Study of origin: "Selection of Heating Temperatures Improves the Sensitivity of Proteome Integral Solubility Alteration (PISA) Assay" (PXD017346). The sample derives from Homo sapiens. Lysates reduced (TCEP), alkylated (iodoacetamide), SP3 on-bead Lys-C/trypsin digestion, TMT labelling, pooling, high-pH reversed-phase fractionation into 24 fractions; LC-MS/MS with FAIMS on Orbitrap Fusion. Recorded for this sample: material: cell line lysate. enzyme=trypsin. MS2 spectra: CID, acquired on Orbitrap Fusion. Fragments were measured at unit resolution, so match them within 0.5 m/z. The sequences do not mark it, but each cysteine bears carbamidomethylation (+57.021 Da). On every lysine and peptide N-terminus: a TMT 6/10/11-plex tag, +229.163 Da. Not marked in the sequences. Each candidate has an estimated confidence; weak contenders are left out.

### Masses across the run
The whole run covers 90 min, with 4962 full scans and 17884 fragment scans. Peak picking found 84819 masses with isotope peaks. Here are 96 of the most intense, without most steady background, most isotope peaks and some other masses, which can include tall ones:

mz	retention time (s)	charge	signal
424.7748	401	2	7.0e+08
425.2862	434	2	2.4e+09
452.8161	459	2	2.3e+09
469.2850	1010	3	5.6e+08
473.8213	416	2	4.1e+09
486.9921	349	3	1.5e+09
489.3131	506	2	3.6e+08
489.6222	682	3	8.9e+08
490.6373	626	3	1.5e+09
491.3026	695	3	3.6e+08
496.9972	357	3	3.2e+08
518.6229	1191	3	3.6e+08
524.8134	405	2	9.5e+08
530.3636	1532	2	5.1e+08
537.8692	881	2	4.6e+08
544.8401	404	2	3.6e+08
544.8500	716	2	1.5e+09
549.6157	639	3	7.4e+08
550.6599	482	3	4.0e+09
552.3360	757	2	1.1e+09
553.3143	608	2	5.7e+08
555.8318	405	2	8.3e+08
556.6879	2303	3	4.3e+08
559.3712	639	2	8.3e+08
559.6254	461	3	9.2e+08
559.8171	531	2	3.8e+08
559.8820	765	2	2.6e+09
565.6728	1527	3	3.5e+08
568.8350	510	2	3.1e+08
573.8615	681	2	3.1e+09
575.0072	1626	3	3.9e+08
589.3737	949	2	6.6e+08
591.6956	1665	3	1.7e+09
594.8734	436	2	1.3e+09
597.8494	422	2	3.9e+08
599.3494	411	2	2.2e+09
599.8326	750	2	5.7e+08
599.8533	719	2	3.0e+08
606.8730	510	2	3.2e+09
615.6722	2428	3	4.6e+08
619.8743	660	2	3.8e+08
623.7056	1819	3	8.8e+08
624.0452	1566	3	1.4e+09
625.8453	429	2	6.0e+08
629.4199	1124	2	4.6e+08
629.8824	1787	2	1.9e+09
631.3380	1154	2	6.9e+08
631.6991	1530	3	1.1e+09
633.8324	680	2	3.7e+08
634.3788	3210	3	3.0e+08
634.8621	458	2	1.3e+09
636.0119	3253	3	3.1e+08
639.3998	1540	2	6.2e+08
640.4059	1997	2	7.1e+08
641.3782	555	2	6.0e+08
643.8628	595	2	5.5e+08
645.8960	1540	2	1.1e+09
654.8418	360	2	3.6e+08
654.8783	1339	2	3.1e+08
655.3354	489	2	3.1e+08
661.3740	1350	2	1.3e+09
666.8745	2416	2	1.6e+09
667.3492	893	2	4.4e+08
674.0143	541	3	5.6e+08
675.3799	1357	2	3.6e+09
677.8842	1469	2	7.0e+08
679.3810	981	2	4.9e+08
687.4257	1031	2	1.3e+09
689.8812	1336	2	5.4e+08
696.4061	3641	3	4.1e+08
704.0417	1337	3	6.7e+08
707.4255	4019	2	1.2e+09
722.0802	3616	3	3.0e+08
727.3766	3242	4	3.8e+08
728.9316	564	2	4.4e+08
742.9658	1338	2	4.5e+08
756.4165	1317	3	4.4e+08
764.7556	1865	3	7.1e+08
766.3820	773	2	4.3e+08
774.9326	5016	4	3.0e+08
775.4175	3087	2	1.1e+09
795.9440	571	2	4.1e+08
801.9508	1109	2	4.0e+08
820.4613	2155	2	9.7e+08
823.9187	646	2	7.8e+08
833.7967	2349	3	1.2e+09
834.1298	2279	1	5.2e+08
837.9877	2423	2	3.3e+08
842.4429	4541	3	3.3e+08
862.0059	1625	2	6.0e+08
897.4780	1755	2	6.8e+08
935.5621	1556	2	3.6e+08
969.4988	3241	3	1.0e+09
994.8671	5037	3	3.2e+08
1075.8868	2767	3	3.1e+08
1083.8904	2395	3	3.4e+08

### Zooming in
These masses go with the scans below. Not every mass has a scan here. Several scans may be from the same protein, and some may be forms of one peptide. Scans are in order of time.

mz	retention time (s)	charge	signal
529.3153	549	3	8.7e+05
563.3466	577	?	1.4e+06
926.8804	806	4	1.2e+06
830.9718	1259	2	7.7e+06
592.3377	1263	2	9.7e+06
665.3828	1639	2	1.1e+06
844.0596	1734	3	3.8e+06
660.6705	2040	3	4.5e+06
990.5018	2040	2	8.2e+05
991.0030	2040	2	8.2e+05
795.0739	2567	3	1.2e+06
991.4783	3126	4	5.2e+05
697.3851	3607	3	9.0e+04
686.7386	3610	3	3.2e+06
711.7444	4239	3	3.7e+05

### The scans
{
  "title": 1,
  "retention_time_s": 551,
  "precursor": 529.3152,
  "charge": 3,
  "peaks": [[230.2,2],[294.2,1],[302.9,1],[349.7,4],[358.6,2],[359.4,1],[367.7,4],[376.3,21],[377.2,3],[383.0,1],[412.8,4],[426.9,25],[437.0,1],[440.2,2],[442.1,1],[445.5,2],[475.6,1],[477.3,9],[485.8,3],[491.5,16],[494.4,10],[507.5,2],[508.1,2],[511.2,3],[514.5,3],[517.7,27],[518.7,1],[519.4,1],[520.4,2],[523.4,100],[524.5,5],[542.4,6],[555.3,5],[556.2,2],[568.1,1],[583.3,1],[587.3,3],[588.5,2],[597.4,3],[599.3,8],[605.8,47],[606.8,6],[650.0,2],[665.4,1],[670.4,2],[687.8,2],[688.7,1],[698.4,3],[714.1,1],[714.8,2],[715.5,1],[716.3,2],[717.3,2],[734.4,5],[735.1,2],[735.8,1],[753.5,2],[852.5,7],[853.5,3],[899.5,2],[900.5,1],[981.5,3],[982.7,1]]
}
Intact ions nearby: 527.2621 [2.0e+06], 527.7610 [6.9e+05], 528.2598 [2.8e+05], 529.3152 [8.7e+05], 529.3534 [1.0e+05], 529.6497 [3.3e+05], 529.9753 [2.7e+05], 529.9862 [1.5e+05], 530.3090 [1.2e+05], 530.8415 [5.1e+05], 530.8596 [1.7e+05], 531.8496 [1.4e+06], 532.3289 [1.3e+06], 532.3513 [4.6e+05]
Peak assignments: 376.3 y1; 477.3 y2; 734.4 y4; 367.7 y4++; 494.4 y7++; 542.4 b4; 599.3 b5; 753.5 b7; 852.5 b8; 426.9 b8++; 981.5 b9; 491.5 b9++; 555.3 b10++; 605.8 b11++; 587.3 y3-H2O; 588.5 y3-H2O isotope; 853.5 b8 isotope; 982.7 b9 isotope
Peptide matches:
  AAGLGPGVEQTK: almost certain, 99%
From: Symplekin (SYMPK, Q92797)

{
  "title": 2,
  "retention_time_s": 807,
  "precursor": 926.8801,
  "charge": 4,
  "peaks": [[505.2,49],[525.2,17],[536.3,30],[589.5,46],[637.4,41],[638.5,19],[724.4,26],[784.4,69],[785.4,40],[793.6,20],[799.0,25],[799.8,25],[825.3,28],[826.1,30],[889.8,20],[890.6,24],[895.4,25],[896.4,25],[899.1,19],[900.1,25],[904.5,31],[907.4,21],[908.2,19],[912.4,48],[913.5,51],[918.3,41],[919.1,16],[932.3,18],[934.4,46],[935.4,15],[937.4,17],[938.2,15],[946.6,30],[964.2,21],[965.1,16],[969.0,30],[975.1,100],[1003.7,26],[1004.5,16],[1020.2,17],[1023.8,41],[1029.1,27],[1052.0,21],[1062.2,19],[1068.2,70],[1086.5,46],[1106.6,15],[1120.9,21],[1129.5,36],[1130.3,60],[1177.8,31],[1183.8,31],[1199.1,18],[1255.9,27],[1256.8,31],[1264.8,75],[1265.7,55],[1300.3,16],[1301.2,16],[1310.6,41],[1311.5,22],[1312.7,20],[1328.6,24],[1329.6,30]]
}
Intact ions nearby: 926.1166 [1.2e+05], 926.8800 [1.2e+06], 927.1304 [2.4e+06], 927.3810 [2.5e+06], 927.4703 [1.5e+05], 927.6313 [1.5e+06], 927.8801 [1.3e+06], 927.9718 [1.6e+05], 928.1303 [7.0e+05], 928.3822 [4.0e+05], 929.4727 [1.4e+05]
Peak assignments: 536.3 y2; 637.4 y3; 784.4 y4; 912.4 y5; 1106.6 y7; 1177.8 y8; 589.5 y8++; 907.4 y13++; 964.2 y14++; 1129.5 y17++; 505.2 b2; 934.4 b6; 1310.6 b9; 825.3 b12++; 889.8 b13++; 946.6 b14++; 1003.7 b15++; 1264.8 b19++; 1300.3 b20++; 1328.6 b21++; 895.4 y5-NH3; 937.4 b14-H2O++; 724.4 b10++ or y16+++; 638.5 y3 isotope; 785.4 y4 isotope; 935.4 b6 isotope; 1311.5 b9 isotope
Peptide matches:
  CDGWADCTDHSDELNCSCDAGHQFTCK: almost certain, 99%
From: Suppressor of tumorigenicity 14 protein (ST14, Q9Y5Y6)

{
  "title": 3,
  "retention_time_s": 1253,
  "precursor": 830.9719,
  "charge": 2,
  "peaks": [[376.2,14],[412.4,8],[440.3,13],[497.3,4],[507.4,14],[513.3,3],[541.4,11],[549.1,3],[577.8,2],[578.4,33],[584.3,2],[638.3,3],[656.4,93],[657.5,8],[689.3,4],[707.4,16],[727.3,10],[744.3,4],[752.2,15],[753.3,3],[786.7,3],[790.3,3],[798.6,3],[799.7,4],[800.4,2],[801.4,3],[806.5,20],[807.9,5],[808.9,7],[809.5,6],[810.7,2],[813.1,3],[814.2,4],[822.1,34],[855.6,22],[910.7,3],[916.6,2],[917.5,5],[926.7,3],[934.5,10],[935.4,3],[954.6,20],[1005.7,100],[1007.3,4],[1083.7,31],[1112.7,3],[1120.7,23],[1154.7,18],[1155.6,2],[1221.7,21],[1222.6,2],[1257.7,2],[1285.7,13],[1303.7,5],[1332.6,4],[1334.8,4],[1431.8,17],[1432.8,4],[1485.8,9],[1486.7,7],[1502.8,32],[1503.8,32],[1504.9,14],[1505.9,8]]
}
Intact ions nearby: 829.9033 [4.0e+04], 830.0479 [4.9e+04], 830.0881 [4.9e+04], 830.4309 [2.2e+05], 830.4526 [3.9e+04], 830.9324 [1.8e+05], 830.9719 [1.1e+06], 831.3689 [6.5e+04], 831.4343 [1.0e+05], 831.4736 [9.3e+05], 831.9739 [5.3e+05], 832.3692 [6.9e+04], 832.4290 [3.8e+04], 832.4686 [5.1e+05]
Peak assignments: 376.2 y1; 507.4 y2; 578.4 y3; 707.4 y4; 806.5 y5; 934.5 y6; 1005.7 y7; 1120.7 y8; 1221.7 y9; 1334.8 y10; 440.3 b2; 541.4 b3; 656.4 b4; 855.6 b6; 954.6 b7; 1083.7 b8; 1154.7 b9; 1285.7 b10; 916.6 y6-H2O; 917.5 y6-NH3; 412.4 a2; 513.3 a3; 1257.7 a10; 822.1 parent-H2O++; 657.5 b4 isotope; 935.4 y6 isotope; 1155.6 b9 isotope; 1222.6 y9 isotope
Peptide matches:
  PLTDAQVEAMK: almost certain, 99%
From: Symplekin (SYMPK, Q92797)

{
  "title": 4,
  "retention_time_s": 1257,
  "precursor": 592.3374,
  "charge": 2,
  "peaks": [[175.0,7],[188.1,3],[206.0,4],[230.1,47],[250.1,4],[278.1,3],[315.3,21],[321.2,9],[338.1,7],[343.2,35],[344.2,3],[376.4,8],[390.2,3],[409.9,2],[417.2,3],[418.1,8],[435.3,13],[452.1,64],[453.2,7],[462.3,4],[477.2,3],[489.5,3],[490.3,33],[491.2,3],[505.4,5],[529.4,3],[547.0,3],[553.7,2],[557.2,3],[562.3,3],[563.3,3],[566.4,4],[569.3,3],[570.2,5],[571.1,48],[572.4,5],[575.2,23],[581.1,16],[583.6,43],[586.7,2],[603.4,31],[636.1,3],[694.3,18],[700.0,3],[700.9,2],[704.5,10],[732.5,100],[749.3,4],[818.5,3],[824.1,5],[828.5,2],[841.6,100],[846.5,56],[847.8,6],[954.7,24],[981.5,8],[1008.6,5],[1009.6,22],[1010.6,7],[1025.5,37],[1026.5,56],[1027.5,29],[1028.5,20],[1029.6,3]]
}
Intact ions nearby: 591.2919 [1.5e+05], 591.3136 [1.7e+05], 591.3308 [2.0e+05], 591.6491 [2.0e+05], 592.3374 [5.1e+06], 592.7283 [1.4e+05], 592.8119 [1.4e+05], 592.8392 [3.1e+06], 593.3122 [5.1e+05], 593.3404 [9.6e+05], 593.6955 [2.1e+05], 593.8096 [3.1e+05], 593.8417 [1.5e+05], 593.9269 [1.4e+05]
Peak assignments: 175.0 y1; 338.1 y2; 452.1 y3; 581.1 y4; 694.3 y5; 841.6 y6; 343.2 b1; 490.3 b2; 603.4 b3; 732.5 b4; 846.5 b5; 1009.6 b6; 321.2 y2-NH3; 435.3 y3-NH3; 828.5 b5-H2O; 315.3 a1; 462.3 a2; 575.2 a3; 704.5 a4; 818.5 a5; 981.5 a6; 583.6 parent-H2O++; 453.2 y3 isotope; 491.2 b2 isotope; 1010.6 b6 isotope
Peptide matches:
  IFLENYR: almost certain, 99%
From: Glycogen phosphorylase, brain form (PYGB, P11216) (or a close relative)

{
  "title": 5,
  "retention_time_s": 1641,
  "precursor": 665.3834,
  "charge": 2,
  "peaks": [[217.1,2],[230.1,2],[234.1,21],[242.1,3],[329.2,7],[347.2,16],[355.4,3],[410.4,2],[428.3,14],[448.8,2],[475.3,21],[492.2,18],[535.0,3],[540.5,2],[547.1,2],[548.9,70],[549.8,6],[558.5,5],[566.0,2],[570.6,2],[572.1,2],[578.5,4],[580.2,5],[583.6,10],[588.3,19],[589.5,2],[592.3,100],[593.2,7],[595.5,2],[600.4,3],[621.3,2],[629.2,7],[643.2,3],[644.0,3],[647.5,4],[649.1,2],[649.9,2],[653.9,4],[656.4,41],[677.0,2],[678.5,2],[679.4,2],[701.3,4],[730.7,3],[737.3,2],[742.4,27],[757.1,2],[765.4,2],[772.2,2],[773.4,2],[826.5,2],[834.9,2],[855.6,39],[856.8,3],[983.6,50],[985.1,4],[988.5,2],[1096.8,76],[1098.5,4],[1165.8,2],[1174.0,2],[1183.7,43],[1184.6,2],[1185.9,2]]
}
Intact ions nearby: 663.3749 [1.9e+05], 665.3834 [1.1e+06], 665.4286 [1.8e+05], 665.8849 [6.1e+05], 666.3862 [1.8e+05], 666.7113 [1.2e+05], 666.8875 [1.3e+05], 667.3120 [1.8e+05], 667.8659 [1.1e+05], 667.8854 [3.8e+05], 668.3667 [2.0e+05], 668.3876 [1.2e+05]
Peak assignments: 234.1 y2; 347.2 y3; 475.3 y4; 588.3 y5; 742.4 b5; 855.6 b6; 983.6 b7; 1096.8 b8; 1183.7 b9; 329.2 y3-H2O; 1165.8 b9-H2O; 656.4 parent-H2O++; 1184.6 b9 isotope
Peptide matches:
  AQEALLQLSQ: almost certain, 99%
From: Perilipin-3 (PLIN3, O60664)

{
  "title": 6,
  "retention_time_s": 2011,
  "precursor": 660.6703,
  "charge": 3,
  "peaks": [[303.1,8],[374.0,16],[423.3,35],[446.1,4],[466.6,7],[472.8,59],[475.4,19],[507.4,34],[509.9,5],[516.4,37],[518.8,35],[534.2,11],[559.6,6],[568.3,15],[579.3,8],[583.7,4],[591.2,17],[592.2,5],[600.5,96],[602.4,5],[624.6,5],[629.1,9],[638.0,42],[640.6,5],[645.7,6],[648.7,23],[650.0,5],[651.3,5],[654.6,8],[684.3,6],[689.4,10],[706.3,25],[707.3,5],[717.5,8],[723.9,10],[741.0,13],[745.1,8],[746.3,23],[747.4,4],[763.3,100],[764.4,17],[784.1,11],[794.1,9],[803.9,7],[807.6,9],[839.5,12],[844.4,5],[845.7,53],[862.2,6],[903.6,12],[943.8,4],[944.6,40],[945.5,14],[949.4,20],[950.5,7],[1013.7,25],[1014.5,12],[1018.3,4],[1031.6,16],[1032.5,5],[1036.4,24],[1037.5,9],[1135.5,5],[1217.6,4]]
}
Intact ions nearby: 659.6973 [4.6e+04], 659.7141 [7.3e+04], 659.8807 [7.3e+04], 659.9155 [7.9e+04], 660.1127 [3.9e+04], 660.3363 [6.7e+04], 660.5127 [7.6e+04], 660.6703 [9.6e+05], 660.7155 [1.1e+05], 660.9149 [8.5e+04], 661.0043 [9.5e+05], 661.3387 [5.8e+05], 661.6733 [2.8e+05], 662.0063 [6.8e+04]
Peak assignments: 303.1 y2; 534.2 y4; 591.2 y5; 706.3 y6; 763.3 y7; 949.4 y8; 475.4 y8++; 1036.4 y9; 518.8 y9++; 1135.5 y10; 568.3 y10++; 689.4 b4; 423.3 b6++; 944.6 b7; 472.8 b7++; 1031.6 b8; 516.4 b8++; 1217.6 b9; 638.0 b10++; 723.9 b12++; 803.9 b13++; 839.5 b14++; 903.6 b15++; 507.4 b8-H2O++; 600.5 b9-H2O++; 746.3 b5 or y14++; 654.6 parent-H2O+++; 592.2 y5 isotope; 707.3 y6 isotope; 764.4 y7 isotope; 945.5 b7 isotope; 950.5 y8 isotope; 1032.5 b8 isotope; 1037.5 y9 isotope
Peptide matches:
  IFQAGVVSWGDGCAQR: almost certain, 99%
From: Suppressor of tumorigenicity 14 protein (ST14, Q9Y5Y6)

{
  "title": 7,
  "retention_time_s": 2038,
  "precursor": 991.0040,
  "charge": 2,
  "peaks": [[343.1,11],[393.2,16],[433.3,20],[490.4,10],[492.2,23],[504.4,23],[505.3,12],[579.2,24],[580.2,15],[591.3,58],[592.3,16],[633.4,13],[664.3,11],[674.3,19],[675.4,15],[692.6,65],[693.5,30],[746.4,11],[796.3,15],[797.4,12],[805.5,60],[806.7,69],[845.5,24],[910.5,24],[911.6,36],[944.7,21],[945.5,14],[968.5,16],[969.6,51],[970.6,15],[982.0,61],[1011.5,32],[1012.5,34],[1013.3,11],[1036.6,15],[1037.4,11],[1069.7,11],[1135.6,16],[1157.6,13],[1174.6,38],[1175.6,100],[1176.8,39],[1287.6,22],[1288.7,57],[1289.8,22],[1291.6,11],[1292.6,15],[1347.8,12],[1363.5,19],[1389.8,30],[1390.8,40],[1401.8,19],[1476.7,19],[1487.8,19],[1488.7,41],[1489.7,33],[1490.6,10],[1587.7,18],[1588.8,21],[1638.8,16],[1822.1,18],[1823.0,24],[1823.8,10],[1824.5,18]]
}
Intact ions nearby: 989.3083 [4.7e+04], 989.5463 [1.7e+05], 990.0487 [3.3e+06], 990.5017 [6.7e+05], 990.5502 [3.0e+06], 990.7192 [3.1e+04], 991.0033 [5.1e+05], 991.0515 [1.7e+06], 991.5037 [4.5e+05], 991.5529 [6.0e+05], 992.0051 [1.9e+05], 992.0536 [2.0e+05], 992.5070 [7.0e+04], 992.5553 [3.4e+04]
Peak assignments: 591.3 y5; 1036.6 y9; 1135.6 y10; 1291.6 y12; 343.1 b1; 490.4 b2; 746.4 b5; 845.5 b6; 944.7 b7; 1389.8 b11; 1588.8 b13-H2O; 592.3 y5 isotope; 945.5 b7 isotope
Peptide matches:
  IFQAGVVSWGDGCAQR isolated at M+1: more likely than not, 80%
  none of these: less likely, 20%
From: Suppressor of tumorigenicity 14 protein (ST14, Q9Y5Y6), if the peptide is right

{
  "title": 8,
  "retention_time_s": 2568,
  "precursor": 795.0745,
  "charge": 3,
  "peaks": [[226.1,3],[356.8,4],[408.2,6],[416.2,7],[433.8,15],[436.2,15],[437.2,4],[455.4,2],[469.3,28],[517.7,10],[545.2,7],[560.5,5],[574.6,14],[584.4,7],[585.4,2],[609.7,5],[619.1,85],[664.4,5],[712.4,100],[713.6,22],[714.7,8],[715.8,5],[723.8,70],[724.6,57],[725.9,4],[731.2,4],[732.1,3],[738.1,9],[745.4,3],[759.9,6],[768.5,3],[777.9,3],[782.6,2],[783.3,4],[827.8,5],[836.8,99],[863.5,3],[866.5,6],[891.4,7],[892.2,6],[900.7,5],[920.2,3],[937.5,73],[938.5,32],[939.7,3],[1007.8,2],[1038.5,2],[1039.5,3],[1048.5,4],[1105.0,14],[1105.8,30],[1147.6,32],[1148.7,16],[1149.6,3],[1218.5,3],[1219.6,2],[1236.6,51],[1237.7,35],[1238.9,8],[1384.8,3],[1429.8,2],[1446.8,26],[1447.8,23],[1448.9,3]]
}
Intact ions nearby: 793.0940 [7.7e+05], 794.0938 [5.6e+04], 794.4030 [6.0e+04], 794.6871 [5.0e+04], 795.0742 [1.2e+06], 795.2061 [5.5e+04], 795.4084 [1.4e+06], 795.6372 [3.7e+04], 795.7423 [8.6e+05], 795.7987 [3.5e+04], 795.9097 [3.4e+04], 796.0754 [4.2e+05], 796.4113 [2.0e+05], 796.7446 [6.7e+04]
Peak assignments: 545.2 y4; 891.4 y6; 1038.5 y7; 1236.6 y9; 619.1 y9++; 1446.8 y11; 723.8 y11++; 836.8 y14++; 900.7 y15++; 584.4 b4; 712.4 b5; 866.5 b7; 433.8 b7++; 937.5 b8; 469.3 b8++; 517.7 b9++; 1147.6 b10; 574.6 b10++; 1048.5 b17++; 1105.0 b18++; 664.4 b12-H2O++; 738.1 b13-H2O++; 1039.5 b17-H2O++; 585.4 b4 isotope; 713.6 b5 isotope; 938.5 b8 isotope; 1148.7 b10 isotope; 1237.7 y9 isotope; 1447.8 y11 isotope
Peptide matches:
  EGPAQPGAPLPTFCWEQIR: almost certain, 99%
From: Fatty acid desaturase 3 (FADS3, Q9Y5Q0)

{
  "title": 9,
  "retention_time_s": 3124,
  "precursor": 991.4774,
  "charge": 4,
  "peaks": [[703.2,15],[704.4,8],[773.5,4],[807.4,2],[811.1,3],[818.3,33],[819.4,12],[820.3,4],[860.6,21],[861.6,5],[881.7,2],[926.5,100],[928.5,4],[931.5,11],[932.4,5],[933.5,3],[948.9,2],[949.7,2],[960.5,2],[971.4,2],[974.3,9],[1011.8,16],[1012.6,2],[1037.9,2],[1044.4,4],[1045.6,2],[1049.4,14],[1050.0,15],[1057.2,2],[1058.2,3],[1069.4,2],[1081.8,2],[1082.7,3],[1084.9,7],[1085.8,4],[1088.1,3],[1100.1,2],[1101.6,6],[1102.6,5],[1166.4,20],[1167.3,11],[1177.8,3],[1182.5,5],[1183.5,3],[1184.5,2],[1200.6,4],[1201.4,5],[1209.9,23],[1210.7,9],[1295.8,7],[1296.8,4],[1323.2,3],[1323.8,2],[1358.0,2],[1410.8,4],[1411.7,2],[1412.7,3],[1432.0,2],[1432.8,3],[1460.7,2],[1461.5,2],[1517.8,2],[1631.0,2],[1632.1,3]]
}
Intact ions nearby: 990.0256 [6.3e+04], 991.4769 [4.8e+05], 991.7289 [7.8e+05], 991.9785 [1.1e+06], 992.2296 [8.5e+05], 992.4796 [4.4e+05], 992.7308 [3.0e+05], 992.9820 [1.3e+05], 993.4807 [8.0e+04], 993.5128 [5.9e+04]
Peak assignments: 703.2 y7; 818.3 y8; 931.5 y9; 1044.4 y10; 1101.6 y11; 773.5 y15++; 1057.2 y20++; 1410.8 y27++; 860.6 b15++; 974.3 b17++; 1166.4 b20++; 1209.9 b21++; 819.4 y8 isotope; 932.4 y9 isotope; 1102.6 y11 isotope
Peptide matches:
  DAAAICQPSAGVHIVMPGYYSPESMGLLDPATSDGR: highly likely, 90%
From: Glycerol-3-phosphate dehydrogenase, mitochondrial (GPD2, P43304)

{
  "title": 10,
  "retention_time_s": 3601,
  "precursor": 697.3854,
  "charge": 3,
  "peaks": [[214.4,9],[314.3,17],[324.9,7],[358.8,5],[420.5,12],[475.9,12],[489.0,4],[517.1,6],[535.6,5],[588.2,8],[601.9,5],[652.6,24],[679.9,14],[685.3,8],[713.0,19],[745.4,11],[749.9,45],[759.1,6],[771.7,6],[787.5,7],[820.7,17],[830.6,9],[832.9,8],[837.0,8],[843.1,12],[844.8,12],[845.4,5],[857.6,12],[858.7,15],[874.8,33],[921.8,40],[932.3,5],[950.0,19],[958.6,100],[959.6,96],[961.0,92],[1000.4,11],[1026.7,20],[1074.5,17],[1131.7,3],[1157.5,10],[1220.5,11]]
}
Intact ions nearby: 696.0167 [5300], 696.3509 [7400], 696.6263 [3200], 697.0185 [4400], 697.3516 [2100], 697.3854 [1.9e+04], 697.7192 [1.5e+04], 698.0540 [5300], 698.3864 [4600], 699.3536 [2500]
Peak assignments: no ion series assigned
Peptide matches: none found

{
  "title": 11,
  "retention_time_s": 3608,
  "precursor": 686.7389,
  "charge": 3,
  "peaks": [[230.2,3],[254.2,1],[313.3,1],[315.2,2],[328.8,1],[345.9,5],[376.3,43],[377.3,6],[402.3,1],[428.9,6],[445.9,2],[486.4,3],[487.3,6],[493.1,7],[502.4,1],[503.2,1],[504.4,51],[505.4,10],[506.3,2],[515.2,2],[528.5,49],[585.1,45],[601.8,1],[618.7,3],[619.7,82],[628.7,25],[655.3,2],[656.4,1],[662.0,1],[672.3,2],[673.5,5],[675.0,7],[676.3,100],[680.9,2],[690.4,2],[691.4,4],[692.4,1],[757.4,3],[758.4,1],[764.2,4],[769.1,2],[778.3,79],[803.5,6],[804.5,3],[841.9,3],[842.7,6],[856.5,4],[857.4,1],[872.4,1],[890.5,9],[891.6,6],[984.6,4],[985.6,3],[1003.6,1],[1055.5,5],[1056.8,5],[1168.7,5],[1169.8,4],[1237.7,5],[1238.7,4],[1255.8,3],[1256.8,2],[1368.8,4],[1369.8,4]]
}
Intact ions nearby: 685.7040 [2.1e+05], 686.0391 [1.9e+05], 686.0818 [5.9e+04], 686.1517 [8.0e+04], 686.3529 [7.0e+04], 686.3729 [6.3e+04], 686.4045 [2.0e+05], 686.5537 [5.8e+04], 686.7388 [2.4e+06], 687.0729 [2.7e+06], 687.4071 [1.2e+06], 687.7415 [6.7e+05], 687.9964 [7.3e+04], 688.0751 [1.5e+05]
Peak assignments: 376.3 y1; 504.4 y2; 345.9 y3++; 803.5 y4; 890.5 y5; 445.9 y5++; 757.4 b5; 856.5 b6; 984.6 b7; 1055.5 b8; 528.5 b8++; 1168.7 b9; 585.1 b9++; 1255.8 b10; 628.7 b10++; 1368.8 b11; 778.3 b12++; 841.9 b13++; 486.4 y2-H2O; 487.3 y2-NH3; 672.3 y3-H2O; 673.5 y3-NH3; 1237.7 b10-H2O; 619.7 b10-H2O++; 676.3 b11-H2O++; 315.2 a1; 377.3 y1 isotope; 505.4 y2 isotope; 758.4 b5 isotope; 804.5 y4 isotope; 857.4 b6 isotope; 891.6 y5 isotope; 1169.8 b9 isotope; 1238.7 b10-H2O isotope; 1256.8 b10 isotope; 1369.8 b11 isotope
Peptide matches:
  LELGDVQALSLWQK: almost certain, 99%
From: Probable arginine--tRNA ligase, mitochondrial (RARS2, Q5T160)

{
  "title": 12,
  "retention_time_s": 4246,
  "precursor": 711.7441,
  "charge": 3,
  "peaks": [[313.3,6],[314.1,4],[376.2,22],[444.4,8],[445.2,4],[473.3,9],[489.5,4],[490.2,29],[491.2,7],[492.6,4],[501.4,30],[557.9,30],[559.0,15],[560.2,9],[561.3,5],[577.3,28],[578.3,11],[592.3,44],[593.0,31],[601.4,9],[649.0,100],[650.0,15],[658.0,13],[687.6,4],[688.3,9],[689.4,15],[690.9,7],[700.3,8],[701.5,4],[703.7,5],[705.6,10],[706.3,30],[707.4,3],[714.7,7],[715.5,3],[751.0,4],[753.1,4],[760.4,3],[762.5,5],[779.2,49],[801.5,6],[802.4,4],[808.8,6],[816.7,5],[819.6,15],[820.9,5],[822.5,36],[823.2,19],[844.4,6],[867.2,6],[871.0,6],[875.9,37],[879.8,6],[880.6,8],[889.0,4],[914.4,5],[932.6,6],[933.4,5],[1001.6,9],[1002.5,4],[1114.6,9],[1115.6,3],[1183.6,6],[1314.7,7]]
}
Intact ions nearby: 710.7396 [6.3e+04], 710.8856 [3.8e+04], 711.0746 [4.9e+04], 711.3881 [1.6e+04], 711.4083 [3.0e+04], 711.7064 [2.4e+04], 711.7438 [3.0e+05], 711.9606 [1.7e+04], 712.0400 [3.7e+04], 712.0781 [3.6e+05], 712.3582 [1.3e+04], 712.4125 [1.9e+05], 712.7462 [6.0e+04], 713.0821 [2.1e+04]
Peak assignments: 376.2 y1; 490.2 y2; 577.3 y3; 706.3 y4; 819.6 y5; 932.6 y6; 687.6 y10++; 760.4 b5; 1001.6 b7; 1114.6 b8; 557.9 b8++; 601.4 b9++; 1314.7 b10; 658.0 b10++; 714.7 b11++; 779.2 b12++; 822.5 b13++; 473.3 y2-NH3; 688.3 y4-H2O; 689.4 y4-NH3; 801.5 y5-H2O; 1183.6 b9-H2O; 592.3 b9-H2O++; 649.0 b10-H2O++; 705.6 b11-H2O++; 501.4 b7++ or y7-H2O++; 578.3 y3 isotope; 707.4 y4 isotope; 1002.5 b7 isotope
Peptide matches:
  SSDLQQILSLLESNK: almost certain, 99%
From: Amino acid transporter heavy chain SLC3A2 (SLC3A2, P08195)

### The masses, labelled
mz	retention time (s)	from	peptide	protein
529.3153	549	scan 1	AAGLGPGVEQTK	SYMPK
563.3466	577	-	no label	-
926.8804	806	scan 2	CDGWADCTDHSDELNCSCDAGHQFTCK	ST14
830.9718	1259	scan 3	PLTDAQVEAMK	SYMPK
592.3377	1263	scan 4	IFLENYR	PYGB (or a close relative)
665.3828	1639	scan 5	AQEALLQLSQ	PLIN3
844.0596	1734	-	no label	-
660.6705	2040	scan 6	IFQAGVVSWGDGCAQR	ST14
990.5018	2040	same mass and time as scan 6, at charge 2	IFQAGVVSWGDGCAQR	ST14
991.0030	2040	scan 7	IFQAGVVSWGDGCAQR isolated at M+1 (uncertain)	ST14, if the peptide is right
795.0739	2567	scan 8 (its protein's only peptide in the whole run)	EGPAQPGAPLPTFCWEQIR	FADS3 (rests on one peptide)
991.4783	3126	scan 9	DAAAICQPSAGVHIVMPGYYSPESMGLLDPATSDGR	GPD2
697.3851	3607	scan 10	no label	-
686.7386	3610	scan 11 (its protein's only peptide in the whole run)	LELGDVQALSLWQK	RARS2 (rests on one peptide)
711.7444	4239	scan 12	SSDLQQILSLLESNK	SLC3A2

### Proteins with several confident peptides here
- Scans 1 and 3: 2 peptides of Symplekin (SYMPK, Q92797). These scans cover residues 459-470 and 552-562 of its 1274 residues.
- Scans 2 and 6: 2 peptides of Suppressor of tumorigenicity 14 protein (ST14, Q9Y5Y6). These scans cover residues 471-497 and 818-833 of its 855 residues. Scan 7 may belong here too.